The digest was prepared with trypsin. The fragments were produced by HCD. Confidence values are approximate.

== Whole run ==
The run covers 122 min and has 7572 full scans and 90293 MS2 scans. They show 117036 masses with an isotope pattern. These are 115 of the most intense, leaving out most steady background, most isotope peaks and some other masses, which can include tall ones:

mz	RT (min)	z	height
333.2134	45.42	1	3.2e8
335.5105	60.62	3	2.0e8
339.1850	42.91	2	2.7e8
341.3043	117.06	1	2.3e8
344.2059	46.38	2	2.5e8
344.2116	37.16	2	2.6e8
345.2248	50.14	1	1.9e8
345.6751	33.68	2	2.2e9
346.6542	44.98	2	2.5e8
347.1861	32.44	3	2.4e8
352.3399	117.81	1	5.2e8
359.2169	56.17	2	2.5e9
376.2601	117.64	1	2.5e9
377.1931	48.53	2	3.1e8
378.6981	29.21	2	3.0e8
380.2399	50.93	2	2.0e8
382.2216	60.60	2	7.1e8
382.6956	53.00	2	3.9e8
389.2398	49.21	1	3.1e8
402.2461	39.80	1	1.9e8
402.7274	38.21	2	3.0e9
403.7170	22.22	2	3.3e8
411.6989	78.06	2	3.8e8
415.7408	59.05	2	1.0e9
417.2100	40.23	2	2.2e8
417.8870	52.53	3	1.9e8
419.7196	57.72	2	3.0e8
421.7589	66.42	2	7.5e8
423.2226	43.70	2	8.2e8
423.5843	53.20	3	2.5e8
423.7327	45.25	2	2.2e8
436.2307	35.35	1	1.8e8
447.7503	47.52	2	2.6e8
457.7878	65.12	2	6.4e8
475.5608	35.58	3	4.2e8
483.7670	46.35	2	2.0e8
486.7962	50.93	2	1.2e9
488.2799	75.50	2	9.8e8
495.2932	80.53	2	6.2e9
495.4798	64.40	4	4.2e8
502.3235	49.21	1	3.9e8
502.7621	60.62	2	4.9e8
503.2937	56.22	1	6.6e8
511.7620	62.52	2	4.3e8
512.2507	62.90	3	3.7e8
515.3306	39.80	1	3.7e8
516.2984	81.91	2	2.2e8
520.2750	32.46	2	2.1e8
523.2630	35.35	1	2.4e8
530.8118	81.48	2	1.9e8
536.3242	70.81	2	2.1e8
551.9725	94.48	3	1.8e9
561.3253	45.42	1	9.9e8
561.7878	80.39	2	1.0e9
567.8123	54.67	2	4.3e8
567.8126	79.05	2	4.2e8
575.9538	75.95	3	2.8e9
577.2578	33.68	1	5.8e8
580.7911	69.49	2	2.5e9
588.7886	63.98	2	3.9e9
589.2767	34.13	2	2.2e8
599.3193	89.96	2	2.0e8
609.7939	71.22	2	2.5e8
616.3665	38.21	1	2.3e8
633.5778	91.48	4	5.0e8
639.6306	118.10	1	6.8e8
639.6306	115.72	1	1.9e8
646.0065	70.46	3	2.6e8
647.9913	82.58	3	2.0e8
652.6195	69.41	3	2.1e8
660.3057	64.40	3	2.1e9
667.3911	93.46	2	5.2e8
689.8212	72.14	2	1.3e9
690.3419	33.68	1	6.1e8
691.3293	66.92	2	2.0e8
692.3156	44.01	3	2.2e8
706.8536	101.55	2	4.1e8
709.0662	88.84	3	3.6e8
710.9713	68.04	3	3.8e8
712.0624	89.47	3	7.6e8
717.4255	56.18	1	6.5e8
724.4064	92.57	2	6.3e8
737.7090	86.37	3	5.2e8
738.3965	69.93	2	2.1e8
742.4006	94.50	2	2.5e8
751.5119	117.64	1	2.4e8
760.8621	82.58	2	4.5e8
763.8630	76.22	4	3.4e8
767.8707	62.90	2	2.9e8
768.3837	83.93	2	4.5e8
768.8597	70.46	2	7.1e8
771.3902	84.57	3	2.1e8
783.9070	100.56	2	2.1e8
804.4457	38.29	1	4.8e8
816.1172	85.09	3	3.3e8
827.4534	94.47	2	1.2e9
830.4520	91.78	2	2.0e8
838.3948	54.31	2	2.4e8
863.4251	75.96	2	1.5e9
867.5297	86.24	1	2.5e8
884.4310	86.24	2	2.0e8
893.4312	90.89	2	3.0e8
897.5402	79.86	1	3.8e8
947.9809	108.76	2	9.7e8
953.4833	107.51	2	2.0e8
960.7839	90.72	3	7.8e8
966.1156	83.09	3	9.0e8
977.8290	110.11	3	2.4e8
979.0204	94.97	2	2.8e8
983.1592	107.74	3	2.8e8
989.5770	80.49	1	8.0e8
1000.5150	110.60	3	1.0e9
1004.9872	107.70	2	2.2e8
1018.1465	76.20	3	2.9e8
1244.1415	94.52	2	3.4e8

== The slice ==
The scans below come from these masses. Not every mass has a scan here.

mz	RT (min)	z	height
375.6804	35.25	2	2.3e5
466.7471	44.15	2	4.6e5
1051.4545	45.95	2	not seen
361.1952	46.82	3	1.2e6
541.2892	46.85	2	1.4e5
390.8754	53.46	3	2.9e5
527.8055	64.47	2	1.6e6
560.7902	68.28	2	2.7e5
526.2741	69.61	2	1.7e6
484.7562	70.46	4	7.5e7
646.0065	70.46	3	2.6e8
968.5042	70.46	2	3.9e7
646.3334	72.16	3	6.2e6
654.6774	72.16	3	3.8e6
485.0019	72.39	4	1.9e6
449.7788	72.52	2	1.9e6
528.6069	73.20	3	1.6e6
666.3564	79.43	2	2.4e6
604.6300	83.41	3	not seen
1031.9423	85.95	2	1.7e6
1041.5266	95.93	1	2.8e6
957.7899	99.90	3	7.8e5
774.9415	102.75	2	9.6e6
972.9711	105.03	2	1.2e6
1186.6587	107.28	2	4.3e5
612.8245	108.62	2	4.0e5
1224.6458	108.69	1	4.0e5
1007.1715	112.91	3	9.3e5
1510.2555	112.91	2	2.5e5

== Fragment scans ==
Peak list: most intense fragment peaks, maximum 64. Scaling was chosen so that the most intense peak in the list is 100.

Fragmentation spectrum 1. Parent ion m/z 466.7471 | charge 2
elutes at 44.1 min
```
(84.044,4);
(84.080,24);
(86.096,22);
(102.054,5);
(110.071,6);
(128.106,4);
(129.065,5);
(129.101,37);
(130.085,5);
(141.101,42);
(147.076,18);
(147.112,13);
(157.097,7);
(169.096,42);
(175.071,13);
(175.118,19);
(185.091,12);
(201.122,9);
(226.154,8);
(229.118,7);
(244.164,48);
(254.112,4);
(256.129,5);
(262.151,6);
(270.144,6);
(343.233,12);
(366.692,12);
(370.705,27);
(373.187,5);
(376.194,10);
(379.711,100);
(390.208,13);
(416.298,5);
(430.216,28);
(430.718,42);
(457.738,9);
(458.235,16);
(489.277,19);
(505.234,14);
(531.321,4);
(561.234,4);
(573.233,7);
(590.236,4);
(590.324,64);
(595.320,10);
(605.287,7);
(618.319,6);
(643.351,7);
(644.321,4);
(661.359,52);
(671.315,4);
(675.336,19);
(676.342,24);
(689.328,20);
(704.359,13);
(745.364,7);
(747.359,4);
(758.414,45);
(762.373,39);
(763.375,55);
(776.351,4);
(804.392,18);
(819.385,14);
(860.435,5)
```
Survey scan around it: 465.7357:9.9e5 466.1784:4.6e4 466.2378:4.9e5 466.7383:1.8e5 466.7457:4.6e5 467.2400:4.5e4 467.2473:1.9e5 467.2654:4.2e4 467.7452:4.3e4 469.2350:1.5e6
Putative peptide: KGSMADVPK
Probability: 0.99
Close rivals: none
Labelled peaks: y2 244.16 | b2-NH3 169.10 | y1-H2O 129.10 | Imm-K-NH3 84.08 | b7 689.33 | y8 804.39 | precursor-NH3 2+ 458.24 | y1 147.11 | y3 343.23 | precursor-H2O 2+ 457.74 | y2-H2O 226.15 | b5-H2O 2+ 229.12 | b6-NH3 573.23 | y1-NH3 130.09 | b3-NH3 256.13 | y7 747.36 | b7-H2O 671.32
Likely interfering peptide: APSGLDQSR (2+), giving y1 175.12 | y2 262.15 | y3 390.21 | y4 505.23 | y5 618.32 | y6 675.34 | y7 762.37

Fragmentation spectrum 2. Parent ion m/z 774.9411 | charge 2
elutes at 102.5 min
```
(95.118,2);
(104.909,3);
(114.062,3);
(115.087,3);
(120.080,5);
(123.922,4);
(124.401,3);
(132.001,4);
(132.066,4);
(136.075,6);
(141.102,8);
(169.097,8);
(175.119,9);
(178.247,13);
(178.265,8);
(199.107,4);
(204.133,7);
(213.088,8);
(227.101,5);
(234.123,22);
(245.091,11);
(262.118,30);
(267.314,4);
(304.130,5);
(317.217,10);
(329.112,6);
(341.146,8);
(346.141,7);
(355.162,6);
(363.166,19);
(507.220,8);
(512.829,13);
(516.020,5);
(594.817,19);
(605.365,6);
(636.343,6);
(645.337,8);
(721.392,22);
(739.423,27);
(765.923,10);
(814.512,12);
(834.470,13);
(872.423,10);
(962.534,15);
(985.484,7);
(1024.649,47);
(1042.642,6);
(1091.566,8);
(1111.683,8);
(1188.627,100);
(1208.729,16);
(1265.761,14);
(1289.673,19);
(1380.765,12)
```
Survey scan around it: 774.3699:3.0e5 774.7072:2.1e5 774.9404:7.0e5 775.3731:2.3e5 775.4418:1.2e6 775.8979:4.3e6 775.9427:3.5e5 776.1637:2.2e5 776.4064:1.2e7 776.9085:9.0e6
Putative peptide: APDGPSPLSLNLLVR
Probability: 0.99
Close rivals: none
Labelled peaks: y9 1024.65 | y14 2+ 739.42 | y11 1208.73 | y12 1265.76 | y9 2+ 512.83 | y13 1380.77 | y7 814.51 | y1 175.12 | b6-H2O 507.22 | y10 1111.68 | a2 141.10 | b2 169.10 | b4 341.15

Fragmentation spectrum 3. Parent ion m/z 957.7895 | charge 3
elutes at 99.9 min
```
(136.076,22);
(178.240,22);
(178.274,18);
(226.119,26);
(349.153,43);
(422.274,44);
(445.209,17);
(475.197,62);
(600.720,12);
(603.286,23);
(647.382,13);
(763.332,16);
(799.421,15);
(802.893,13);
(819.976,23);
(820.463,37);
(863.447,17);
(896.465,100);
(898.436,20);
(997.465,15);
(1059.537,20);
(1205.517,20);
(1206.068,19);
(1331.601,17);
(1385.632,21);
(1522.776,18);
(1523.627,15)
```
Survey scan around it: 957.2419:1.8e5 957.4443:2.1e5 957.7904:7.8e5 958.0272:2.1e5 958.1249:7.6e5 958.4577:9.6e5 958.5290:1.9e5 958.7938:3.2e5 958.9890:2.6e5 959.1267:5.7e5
Putative peptide: QGYLGNFVNNEIHYYYPPVKPQGC[+71.0371]
Probability: 0.90
Close rivals: none
Labelled peaks: y8 896.47 | y4 475.20 | internal-PPVK 422.27 | b3 349.15 | internal-PQ 226.12 | y5 603.29 | Imm-Y 136.08 | y11 1385.63 | y9 1059.54 | b4-NH3 445.21 | b7-NH3 763.33 | y7 799.42

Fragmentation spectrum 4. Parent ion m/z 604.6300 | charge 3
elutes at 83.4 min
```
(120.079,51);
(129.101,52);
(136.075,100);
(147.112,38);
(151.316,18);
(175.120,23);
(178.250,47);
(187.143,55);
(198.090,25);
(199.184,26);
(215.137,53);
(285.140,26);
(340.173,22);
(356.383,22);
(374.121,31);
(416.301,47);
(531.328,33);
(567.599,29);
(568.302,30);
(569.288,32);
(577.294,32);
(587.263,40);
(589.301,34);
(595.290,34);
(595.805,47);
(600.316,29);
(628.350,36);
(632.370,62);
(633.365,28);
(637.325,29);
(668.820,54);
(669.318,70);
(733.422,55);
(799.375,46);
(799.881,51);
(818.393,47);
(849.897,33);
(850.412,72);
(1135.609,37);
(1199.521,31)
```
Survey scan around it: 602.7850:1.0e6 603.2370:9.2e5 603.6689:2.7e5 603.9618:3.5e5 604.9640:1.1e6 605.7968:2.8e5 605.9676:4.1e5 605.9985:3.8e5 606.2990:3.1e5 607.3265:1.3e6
Putative peptide: LTNFHGM(+15.99)DFTTDKLR
Probability: 0.99
Close rivals: none
Labelled peaks: y11 2+ isotope 669.32 | y5 632.37 | a2 187.14 | y6 733.42 | y11 2+ 668.82 | b2 215.14 | Imm-F 120.08 | y13 2+ isotope 799.88 | y3 416.30 | y13 2+ 799.38 | b5-H2O 595.29 | y4 531.33 | y14 2+ 849.90 | y1 175.12

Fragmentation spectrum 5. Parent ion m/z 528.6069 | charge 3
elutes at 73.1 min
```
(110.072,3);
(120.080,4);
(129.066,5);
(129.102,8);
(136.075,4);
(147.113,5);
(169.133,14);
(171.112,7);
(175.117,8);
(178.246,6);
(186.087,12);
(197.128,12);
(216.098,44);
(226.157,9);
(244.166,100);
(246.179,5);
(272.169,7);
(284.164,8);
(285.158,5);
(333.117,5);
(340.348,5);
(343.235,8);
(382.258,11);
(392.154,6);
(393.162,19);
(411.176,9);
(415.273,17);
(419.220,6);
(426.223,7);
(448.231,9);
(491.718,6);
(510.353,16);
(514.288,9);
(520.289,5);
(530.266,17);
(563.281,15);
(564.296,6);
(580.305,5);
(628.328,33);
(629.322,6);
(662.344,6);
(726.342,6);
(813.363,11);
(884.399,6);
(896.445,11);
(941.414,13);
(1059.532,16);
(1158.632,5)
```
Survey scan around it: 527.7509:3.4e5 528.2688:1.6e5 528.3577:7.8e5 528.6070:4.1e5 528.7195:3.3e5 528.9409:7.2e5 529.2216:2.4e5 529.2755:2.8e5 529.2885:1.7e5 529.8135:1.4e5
Putative peptide: TNIPVYSFVHHNR
Probability: 0.99
Close rivals: none
Labelled peaks: b2 216.10 | y10 2+ 628.33 | y8 2+ 530.27 | y8 1059.53 | y4 563.28 | y7 896.45 | y1 175.12 | y3 426.22 | y5 662.34 | Imm-Y 136.08 | Imm-F 120.08 | Imm-H 110.07

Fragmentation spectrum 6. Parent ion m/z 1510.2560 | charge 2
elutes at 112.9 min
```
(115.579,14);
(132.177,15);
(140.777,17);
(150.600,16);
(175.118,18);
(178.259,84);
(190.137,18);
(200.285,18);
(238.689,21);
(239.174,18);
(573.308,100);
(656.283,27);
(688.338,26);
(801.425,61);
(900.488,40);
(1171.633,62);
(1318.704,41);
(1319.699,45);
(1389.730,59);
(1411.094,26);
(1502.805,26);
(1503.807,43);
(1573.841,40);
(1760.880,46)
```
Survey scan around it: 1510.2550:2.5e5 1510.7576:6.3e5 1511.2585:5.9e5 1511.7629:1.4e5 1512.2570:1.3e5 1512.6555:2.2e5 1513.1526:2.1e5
Putative peptide: SIETGEGIDWATGEALAFGTLVLDGQNVR
Probability: 0.90
Close rivals: none
Labelled peaks: y5 573.31 | y11 1171.63 | y7 801.43 | y13 1389.73 | y12 isotope 1319.70 | y14 isotope 1503.81 | y12 1318.70 | y8 900.49 | y15 1573.84 | b7-H2O 656.28 | y14 1502.81 | y6 688.34 | y1 175.12

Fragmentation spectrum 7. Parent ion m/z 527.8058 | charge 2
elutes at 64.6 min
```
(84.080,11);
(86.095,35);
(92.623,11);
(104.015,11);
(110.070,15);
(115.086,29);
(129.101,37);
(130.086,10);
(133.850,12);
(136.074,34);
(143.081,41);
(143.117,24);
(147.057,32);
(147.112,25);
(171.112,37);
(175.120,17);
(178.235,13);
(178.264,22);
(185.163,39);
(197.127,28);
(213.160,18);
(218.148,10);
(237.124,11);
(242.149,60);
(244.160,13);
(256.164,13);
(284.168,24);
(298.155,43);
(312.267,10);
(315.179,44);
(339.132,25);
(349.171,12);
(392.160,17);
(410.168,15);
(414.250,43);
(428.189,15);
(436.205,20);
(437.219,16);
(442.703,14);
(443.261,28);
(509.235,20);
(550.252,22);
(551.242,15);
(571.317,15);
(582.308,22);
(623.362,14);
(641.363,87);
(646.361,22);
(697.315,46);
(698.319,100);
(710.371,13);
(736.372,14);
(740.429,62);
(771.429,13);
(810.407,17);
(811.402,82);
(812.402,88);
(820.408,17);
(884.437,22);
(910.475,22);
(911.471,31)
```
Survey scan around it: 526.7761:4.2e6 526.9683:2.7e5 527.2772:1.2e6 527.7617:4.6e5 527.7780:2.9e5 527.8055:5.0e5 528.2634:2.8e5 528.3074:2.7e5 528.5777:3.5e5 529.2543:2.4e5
Putative peptide: WKVPTPQAK
Probability: 0.98
Close rivals: none
Labelled peaks: y6 641.36 | y7 740.43 | b2 315.18 | b2-NH3 298.16 | b3 414.25 | y1-H2O 129.10 | y4 443.26 | y1 147.11 | y6-H2O 623.36 | Imm-K-NH3 84.08 | y1-NH3 130.09 | y2 218.15

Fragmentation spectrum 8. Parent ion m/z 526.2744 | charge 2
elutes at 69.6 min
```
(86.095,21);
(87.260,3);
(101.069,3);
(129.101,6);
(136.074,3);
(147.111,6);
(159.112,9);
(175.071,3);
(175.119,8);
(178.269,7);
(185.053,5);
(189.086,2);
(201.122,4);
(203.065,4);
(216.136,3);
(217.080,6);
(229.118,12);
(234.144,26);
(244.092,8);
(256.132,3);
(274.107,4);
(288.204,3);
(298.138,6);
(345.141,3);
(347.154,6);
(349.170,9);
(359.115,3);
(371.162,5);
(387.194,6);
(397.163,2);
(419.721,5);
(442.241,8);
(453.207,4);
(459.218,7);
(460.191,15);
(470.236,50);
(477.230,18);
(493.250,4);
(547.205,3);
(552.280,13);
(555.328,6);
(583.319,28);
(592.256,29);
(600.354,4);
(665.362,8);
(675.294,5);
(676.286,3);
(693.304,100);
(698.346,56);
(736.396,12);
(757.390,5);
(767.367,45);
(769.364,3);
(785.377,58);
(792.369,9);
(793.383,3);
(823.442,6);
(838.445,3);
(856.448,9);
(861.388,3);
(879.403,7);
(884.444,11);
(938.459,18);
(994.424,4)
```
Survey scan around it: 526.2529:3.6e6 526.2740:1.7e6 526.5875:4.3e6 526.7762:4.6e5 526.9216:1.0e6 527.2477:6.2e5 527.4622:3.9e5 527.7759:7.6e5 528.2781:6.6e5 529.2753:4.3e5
Putative peptide: LN(+0.98)SAIVYDR
Probability: 0.99
Close rivals: none
Labelled peaks: Imm-L/I 86.10 | y8 938.46 | y4 552.28 | y6 736.40 | b2 229.12 | y5 665.36 | y1 175.12 | b3-H2O 298.14 | y7 823.44 | b4 387.19 | a2 201.12 | y3 453.21 | Imm-Y 136.07

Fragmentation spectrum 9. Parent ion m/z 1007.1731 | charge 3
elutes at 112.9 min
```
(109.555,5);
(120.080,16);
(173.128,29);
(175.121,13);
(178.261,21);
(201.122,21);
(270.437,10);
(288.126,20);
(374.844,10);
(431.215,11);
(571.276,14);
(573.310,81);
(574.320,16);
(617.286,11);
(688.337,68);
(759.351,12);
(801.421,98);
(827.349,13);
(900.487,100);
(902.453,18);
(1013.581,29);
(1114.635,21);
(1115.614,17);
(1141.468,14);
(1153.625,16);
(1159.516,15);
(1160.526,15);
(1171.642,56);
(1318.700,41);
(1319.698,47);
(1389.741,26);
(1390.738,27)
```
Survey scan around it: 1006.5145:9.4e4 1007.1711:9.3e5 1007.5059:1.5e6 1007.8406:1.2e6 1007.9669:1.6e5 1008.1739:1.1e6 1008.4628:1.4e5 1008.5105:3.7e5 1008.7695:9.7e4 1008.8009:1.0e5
The same neutral mass as scan 6, in a different charge state and at about the same time. Recurring here: that scan's y1, y5, y6, y7, y8, y11, y12 and y13.
Putative peptide: SIETGEGIDWATGEALAFGTLVLDGQNVR
Probability: 0.99
Close rivals: none
Labelled peaks: y8 900.49 | y7 801.42 | y5 573.31 | y6 688.34 | y11 1171.64 | y12 isotope 1319.70 | y12 1318.70 | y9 1013.58 | a2 173.13 | y13 isotope 1390.74 | y13 1389.74 | y10 1114.64 | b2 201.12 | y11-H2O 1153.63 | Imm-F 120.08 | b11 isotope 1160.53 | b11 1159.52 | y1 175.12 | b4 431.22 | b6 617.29

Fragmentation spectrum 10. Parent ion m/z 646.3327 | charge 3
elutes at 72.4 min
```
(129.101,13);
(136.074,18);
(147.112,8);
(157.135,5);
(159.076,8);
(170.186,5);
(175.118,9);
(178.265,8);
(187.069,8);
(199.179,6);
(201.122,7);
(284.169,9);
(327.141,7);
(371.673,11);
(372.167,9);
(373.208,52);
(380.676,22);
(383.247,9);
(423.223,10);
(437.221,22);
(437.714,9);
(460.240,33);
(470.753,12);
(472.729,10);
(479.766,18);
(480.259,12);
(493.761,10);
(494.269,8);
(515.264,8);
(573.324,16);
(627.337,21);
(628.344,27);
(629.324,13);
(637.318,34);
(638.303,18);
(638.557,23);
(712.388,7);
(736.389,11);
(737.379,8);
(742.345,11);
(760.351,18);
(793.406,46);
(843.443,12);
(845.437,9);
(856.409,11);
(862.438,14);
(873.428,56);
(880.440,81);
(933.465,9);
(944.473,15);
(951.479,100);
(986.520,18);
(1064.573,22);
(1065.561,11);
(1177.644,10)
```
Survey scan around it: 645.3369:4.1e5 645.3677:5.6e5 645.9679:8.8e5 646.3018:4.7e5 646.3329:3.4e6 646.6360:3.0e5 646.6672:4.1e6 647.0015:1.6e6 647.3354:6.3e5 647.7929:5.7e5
Putative peptide: KGSKEDN(+0.98)LIASGYLSPEK
Probability: 0.60
Close rivals: other, 0.40
Labelled peaks: y9 951.48 | y8 880.44 | b8 873.43 | y3 373.21 | y7 793.41 | y4 460.24 | y10 1064.57 | b7 2+ 380.68 | b8 2+ 437.22 | Imm-Y 136.07 | b9 986.52 | b7 760.35 | y5 573.32 | y8-H2O 862.44 | y1-H2O 129.10 | y6 736.39 | b7-H2O 2+ 371.67 | b8-NH3 856.41 | b7-H2O 742.35 | y11 1177.64 | b9 2+ 493.76 | a8 845.44 | b7-NH3 2+ 372.17 | b4-H2O 383.25 | y9-H2O 933.47 | y1 147.11 | internal-AS 159.08 | internal-LS 201.12

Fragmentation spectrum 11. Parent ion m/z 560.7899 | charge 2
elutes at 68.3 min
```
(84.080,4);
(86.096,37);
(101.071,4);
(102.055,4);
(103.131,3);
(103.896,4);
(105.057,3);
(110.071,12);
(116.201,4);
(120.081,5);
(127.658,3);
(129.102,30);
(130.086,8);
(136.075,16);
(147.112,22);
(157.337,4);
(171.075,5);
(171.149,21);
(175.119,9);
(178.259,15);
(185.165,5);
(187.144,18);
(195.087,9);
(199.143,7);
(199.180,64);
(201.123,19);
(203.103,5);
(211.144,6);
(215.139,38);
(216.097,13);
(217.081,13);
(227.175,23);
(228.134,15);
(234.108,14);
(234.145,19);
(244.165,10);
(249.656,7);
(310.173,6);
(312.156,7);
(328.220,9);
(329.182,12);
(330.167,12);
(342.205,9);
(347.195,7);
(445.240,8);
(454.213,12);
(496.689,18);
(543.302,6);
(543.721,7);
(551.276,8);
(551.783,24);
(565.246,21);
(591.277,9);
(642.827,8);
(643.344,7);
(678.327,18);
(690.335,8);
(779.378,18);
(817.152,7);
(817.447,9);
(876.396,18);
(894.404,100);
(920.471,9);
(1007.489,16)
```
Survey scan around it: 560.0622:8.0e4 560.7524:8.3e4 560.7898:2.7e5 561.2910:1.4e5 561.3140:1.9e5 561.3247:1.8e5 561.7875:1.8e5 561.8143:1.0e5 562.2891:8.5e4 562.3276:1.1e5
Putative peptide: LLDTLSDESK
Probability: 0.99
Close rivals: none
Labelled peaks: y8 894.40 | a2 199.18 | internal-TL 215.14 | Imm-L/I 86.10 | y1-H2O 129.10 | precursor-H2O 2+ 551.78 | b2 227.18 | y1 147.11 | y5 565.25 | internal-LS 201.12 | y2 234.15 | y7 779.38 | y8-H2O 876.40 | internal-TL-CO 187.14 | y6 678.33 | y9 1007.49 | internal-DT 217.08 | internal-LDT 330.17 | b3 342.21 | y1-NH3 130.09 | internal-LDT-H2O 312.16 | Imm-K-NH3 84.08 | Imm-E 102.06

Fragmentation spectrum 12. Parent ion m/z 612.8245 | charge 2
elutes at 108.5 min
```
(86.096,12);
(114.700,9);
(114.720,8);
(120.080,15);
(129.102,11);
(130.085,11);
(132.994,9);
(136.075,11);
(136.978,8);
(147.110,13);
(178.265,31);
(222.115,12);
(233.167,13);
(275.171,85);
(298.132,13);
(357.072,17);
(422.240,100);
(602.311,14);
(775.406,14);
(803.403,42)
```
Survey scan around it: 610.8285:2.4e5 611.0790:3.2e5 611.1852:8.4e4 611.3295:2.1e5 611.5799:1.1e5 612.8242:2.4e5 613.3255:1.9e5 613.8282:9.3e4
Putative peptide: NKDVM(+15.99)KAFQK
Probability: 0.85
Close rivals: other, 0.15
Labelled peaks: y3 422.24 | y2 275.17 | b7 803.40 | Imm-F 120.08 | y1 147.11 | y1-H2O 129.10 | y1-NH3 130.09

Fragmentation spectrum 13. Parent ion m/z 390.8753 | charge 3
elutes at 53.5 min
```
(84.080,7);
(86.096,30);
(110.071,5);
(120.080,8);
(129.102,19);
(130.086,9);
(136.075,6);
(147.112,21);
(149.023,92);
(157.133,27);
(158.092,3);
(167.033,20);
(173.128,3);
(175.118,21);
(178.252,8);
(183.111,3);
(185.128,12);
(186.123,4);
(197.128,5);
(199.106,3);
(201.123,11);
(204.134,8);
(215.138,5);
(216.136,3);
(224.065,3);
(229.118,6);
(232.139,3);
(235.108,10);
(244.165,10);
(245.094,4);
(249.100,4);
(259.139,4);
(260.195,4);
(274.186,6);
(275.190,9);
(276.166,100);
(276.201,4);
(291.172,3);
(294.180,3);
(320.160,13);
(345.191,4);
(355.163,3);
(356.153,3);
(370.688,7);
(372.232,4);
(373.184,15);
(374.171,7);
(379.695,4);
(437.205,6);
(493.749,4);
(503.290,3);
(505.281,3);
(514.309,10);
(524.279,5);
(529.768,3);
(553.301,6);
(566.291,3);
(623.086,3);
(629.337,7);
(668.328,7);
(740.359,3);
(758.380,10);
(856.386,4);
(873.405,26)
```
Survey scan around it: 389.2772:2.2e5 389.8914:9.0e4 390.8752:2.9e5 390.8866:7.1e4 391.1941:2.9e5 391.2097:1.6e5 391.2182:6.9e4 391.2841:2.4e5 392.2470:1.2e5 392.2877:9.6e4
Putative peptide: LALDEDNRPK
Probability: 0.99
Close rivals: none
Labelled peaks: Imm-L/I 86.10 | a2 157.13 | y7 873.41 | y1 147.11 | y1-H2O 129.10 | b2 185.13 | y4 514.31 | y2 244.17 | y6 758.38 | y1-NH3 130.09 | y5 629.34 | y6-H2O 2+ 370.69 | Imm-K-NH3 84.08 | y7 2+ 437.21 | b5-H2O 524.28 | y8 2+ 493.75 | y6 2+ 379.70 | y7-NH3 856.39 | y6-H2O 740.36

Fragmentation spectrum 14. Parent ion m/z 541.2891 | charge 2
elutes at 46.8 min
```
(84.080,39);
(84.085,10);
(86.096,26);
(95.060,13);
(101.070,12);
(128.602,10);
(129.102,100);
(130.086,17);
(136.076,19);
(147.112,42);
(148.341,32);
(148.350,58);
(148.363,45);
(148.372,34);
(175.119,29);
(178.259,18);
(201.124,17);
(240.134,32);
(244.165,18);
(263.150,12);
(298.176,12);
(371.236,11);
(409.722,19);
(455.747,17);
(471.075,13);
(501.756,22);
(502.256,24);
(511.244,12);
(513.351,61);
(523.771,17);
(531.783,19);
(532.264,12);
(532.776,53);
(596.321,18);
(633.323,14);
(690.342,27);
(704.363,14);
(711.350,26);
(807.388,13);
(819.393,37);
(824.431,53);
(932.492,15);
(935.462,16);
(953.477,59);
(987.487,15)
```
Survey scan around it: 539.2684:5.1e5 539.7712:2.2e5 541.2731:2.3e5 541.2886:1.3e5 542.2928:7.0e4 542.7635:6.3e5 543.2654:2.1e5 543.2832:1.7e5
Putative peptide: KEIDFC[+71.0371]KK
Probability: 0.90
Close rivals: none
Labelled peaks: y1-H2O 129.10 | y7 953.48 | y6 824.43 | precursor-NH3 2+ 532.78 | y1 147.11 | Imm-K-NH3 84.08 | b2-H2O 240.13 | Imm-L/I 86.10 | y5 711.35 | y4 596.32 | y1-NH3 130.09 | b7 935.46 | b5 633.32

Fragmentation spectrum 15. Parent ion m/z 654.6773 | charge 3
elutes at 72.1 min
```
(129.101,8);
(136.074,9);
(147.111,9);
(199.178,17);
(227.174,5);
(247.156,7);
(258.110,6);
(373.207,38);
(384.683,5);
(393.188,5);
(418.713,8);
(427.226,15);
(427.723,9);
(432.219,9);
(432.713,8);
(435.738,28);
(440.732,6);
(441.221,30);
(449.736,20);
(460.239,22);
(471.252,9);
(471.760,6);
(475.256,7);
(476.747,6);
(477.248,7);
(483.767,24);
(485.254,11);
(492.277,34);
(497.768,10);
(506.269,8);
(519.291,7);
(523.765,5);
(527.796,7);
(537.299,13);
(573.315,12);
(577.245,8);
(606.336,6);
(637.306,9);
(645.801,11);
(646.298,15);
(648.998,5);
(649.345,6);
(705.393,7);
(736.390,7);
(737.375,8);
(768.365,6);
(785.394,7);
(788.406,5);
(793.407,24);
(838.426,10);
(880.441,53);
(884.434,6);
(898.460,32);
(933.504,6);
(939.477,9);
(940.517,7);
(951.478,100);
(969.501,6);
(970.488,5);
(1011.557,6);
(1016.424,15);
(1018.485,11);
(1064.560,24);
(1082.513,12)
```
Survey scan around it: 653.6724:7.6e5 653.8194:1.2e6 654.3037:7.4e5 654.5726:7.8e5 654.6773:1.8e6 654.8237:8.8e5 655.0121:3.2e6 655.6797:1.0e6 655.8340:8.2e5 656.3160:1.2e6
Putative peptide: (+26.02)-KGSKEDNLIASGYLSPEK
Probability: 0.55
Close rivals: other, 0.45
Labelled peaks: y9 951.48 | y8 880.44 | y3 373.21 | b8 898.46 | b8-NH3 2+ 441.22 | y7 793.41 | y10 1064.56 | y4 460.24 | b8 2+ 449.74 | internal-LI-CO 199.18 | y5 573.32 | b9-NH3 2+ 497.77 | Imm-Y 136.07 | y1 147.11 | y8-NH3 2+ 432.22 | y1-H2O 129.10 | b9 2+ 506.27 | b7 785.39 | y6 736.39 | b9 1011.56 | b7-NH3 768.37 | y8 2+ 440.73 | precursor-NH3 3+ 649.00 | b7 2+ 393.19 | b7-NH3 2+ 384.68 | internal-LI 227.17

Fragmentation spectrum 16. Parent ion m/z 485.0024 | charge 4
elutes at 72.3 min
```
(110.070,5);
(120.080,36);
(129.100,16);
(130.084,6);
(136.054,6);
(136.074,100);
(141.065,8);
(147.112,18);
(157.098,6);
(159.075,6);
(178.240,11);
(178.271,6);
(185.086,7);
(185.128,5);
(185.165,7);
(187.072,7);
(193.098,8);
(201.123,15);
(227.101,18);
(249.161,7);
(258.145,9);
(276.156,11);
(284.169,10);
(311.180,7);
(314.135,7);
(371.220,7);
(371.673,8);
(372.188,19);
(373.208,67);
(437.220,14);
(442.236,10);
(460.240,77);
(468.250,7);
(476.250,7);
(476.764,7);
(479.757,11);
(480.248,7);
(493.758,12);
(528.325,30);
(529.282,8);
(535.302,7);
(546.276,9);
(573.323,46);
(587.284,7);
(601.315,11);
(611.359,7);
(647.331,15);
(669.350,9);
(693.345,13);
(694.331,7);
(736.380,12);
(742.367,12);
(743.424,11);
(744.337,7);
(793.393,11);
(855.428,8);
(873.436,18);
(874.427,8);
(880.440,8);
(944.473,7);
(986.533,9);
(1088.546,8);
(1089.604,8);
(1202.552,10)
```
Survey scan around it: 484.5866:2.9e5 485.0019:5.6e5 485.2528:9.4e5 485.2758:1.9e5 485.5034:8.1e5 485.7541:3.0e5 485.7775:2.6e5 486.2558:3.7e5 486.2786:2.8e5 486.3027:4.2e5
Putative peptide: KGSKEDN(+0.98)LIASGYLSPEK
Probability: 0.90
Close rivals: none
Labelled peaks: Imm-Y 136.07 | y4 460.24 | y3 373.21 | y5 573.32 | y1 147.11 | b8 873.44 | internal-PE 227.10 | y1-H2O 129.10 | internal-LS 201.12 | b8 2+ 437.22 | y6 736.38 | b9 2+ 493.76 | y2 276.16 | b12 2+ 601.32 | y4-H2O 442.24 | y2-H2O 258.15 | b9 986.53 | b8-H2O 855.43 | b7-H2O 2+ 371.67 | internal-AS-H2O 141.07 | y8 880.44 | b10 2+ 529.28 | internal-SPE 314.14 | y9 2+ 476.25 | internal-AS 159.08 | y1-NH3 130.08 | internal-IA 185.13

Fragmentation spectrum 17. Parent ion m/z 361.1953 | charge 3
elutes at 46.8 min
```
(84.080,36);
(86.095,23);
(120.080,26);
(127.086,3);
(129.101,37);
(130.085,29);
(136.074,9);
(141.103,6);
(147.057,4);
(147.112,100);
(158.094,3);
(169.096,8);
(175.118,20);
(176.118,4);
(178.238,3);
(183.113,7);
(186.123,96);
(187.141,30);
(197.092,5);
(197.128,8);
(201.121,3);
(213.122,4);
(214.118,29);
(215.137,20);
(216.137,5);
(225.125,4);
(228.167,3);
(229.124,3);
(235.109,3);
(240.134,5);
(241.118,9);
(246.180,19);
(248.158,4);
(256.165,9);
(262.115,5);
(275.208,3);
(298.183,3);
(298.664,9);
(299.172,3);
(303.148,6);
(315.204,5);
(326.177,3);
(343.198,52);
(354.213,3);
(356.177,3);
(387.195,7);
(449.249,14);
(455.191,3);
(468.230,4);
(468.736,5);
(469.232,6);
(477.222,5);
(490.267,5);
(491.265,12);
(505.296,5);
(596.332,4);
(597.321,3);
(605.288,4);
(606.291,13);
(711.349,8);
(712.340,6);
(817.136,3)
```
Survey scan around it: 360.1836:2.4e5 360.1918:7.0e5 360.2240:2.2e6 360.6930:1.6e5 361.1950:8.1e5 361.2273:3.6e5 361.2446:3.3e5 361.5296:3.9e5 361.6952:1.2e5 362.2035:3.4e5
The same neutral mass as scan 14, in a different charge state and at about the same time. Shared peaks include scan 14's y1, y4 and y5.
Putative peptide: KEIDFC[+71.0371]KK
Probability: 0.90
Close rivals: none
Labelled peaks: y1 147.11 | y1-H2O 129.10 | Imm-K-NH3 84.08 | y1-NH3 130.09 | Imm-F 120.08 | Imm-L/I 86.10 | y3 449.25 | b2-NH3 241.12 | y4 2+ 298.66 | y5 711.35 | b4-NH3 469.23 | y7-NH3 2+ 468.74 | b2-H2O 240.13 | y4 596.33 | b7 2+ 468.23 | y2 275.21 | y5 2+ 356.18

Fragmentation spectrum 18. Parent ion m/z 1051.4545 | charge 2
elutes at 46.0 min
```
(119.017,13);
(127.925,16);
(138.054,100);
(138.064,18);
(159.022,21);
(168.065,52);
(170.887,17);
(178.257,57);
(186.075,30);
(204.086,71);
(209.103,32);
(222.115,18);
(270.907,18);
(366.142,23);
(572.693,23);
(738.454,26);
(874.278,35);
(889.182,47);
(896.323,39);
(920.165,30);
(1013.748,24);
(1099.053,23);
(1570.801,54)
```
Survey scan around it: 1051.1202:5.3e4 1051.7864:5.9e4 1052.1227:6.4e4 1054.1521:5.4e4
Putative peptide: no reliable match

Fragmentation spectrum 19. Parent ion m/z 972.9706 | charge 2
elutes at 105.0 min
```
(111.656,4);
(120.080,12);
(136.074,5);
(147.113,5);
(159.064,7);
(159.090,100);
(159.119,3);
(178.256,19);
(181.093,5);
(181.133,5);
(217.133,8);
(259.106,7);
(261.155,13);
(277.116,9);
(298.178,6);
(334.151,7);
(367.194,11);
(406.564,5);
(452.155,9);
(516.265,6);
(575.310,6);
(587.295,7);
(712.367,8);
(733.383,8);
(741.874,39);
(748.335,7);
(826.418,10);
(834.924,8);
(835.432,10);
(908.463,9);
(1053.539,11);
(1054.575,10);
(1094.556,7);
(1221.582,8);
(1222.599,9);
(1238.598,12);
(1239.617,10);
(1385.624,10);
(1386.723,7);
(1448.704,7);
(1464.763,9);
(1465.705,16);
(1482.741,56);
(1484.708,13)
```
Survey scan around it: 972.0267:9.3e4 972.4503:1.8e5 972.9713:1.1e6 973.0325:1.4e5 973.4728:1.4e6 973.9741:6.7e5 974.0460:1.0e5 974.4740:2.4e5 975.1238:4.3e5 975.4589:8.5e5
Putative peptide: (+42.01)-SFWPFGQNLNHSNINK
Probability: 0.99
Close rivals: none
Labelled peaks: Imm-W 159.09 | y13 1482.74 | y13 2+ 741.87 | y13-NH3 1465.71 | y2 261.16 | Imm-F 120.08 | y9 1053.54 | y14 2+ isotope 835.43 | y7 826.42 | b2 277.12 | y13-H2O 1464.76 | y15 2+ 908.46 | y14 2+ 834.92 | y11-NH3 1221.58 | y6 712.37 | internal-FW 334.15 | b2-H2O 259.11 | y5 575.31 | y1 147.11

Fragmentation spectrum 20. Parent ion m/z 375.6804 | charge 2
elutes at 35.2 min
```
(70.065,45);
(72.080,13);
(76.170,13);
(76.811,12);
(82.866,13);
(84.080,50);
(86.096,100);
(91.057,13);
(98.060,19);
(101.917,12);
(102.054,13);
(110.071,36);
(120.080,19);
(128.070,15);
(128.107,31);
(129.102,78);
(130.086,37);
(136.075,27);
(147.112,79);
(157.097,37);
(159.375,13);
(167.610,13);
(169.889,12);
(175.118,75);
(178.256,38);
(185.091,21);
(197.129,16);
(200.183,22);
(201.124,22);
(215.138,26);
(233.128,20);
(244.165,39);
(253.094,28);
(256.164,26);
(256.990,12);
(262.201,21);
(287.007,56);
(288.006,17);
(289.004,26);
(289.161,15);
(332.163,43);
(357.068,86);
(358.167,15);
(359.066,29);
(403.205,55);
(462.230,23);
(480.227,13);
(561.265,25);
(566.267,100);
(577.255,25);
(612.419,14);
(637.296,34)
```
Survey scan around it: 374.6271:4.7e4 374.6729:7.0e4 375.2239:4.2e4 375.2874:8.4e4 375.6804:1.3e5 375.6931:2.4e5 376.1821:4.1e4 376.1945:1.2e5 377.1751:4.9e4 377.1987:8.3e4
Putative peptide: no confident match

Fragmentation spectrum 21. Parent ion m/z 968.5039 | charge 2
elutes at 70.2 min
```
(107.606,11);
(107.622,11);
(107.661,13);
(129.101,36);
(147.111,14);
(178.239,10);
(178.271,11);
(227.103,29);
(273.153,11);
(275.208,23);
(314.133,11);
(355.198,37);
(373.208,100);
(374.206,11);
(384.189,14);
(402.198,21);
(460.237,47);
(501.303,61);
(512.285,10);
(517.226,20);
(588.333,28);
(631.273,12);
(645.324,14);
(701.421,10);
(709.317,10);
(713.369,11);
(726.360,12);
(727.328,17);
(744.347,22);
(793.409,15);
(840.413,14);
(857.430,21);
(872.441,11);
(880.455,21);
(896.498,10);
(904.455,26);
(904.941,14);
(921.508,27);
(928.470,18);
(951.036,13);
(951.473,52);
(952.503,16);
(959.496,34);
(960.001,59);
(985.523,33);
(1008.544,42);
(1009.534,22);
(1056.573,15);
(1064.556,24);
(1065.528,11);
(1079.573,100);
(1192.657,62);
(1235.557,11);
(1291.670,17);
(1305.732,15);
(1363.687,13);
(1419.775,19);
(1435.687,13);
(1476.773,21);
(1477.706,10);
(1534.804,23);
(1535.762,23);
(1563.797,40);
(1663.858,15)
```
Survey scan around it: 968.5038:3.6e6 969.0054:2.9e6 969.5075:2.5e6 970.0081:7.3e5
Compared with scan 16, this peptide measures about 0.99 Da lighter. The peaks in common include that scan's y1, y3, y4 and y8. Moved by the same mass: that scan's b8 to 872.44.
Putative peptide: KGSKEDNLIASGYLSPEK
Probability: 0.99
Close rivals: none
Labelled peaks: y3 373.21 | precursor-NH3 2+ 960.00 | y9 951.47 | y4 460.24 | b15 1563.80 | y3-H2O 355.20 | y1-H2O 129.10 | precursor-H2O 2+ 959.50 | b9 985.52 | internal-PE 227.10 | y17 2+ 904.46 | y10 1064.56 | y14 1535.76 | y8 880.46 | internal-GSKE 402.20 | b14 1476.77 | y12 1291.67 | y7 793.41 | b10 1056.57 | y15 1663.86 | y1 147.11 | b6 645.32 | b13 1363.69 | b3 273.15 | b8 872.44 | internal-SPE 314.13 | b5-H2O 512.29

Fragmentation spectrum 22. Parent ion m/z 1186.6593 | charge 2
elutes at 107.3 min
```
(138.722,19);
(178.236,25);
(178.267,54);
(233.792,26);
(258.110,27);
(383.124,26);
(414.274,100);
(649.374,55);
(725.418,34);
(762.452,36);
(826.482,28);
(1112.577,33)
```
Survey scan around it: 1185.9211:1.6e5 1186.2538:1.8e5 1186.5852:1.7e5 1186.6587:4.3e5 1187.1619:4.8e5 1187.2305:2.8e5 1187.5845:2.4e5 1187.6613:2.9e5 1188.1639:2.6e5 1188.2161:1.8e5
Putative peptide: IALVHDIAESLVGDITPVDPIGK
Probability: 0.60
Close rivals: other, 0.40
Labelled peaks: y4 414.27 | b6 649.37 | b7 762.45 | y7 725.42 | y8 826.48

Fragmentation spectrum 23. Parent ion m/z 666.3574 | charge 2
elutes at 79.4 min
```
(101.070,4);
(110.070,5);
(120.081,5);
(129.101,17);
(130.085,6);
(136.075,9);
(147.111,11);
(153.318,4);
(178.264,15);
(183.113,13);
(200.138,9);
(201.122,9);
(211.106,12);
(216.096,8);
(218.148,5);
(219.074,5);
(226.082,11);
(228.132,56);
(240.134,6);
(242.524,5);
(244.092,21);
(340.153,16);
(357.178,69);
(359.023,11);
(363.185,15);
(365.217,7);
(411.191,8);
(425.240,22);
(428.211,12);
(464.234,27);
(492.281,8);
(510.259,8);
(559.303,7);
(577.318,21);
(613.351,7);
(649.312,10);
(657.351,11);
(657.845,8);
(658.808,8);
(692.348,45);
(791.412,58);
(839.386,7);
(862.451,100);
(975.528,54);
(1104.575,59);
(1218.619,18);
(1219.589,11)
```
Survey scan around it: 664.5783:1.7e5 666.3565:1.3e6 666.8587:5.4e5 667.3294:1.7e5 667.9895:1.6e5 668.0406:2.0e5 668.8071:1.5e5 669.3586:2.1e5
Putative peptide: INELAVDITSEK
Probability: 0.99
Close rivals: none
Labelled peaks: y8 862.45 | b3 357.18 | y10 1104.58 | y7 791.41 | b2 228.13 | y9 975.53 | y6 692.35 | y4 464.23 | internal-NE 244.09 | y5 577.32 | y11 1218.62 | y1-H2O 129.10 | b3-NH3 340.15 | y3 363.19 | b2-NH3 211.11 | internal-NELA 428.21 | precursor-H2O 2+ 657.35 | y1 147.11 | internal-NE-H2O 226.08 | a2 200.14 | internal-NE-CO 216.10 | precursor-NH3 2+ 657.85 | y5-H2O 559.30 | y1-NH3 130.09

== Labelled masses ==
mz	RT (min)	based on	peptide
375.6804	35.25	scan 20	unassigned
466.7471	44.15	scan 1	KGSMADVPK
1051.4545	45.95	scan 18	unassigned
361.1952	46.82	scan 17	KEIDFC[+71.0371]KK
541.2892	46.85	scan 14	KEIDFC[+71.0371]KK
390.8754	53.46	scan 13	LALDEDNRPK
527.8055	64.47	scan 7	WKVPTPQAK
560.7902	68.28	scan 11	LLDTLSDESK
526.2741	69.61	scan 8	LN(+0.98)SAIVYDR
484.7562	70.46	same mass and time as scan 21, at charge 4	KGSKEDNLIASGYLSPEK
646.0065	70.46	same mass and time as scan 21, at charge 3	KGSKEDNLIASGYLSPEK
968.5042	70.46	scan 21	KGSKEDNLIASGYLSPEK
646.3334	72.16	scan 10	KGSKEDN(+0.98)LIASGYLSPEK (uncertain)
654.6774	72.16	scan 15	(+26.02)-KGSKEDNLIASGYLSPEK (uncertain)
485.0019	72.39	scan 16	KGSKEDN(+0.98)LIASGYLSPEK
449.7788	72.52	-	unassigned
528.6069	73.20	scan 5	TNIPVYSFVHHNR
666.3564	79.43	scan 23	INELAVDITSEK
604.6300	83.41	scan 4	LTNFHGM(+15.99)DFTTDKLR
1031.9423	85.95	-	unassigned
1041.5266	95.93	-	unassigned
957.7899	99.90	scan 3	QGYLGNFVNNEIHYYYPPVKPQGC[+71.0371]
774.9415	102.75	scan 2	APDGPSPLSLNLLVR
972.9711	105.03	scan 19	(+42.01)-SFWPFGQNLNHSNINK
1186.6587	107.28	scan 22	IALVHDIAESLVGDITPVDPIGK (uncertain)
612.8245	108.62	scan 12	NKDVM(+15.99)KAFQK
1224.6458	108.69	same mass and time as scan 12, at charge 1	NKDVM(+15.99)KAFQK
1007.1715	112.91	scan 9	SIETGEGIDWATGEALAFGTLVLDGQNVR
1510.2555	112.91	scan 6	SIETGEGIDWATGEALAFGTLVLDGQNVR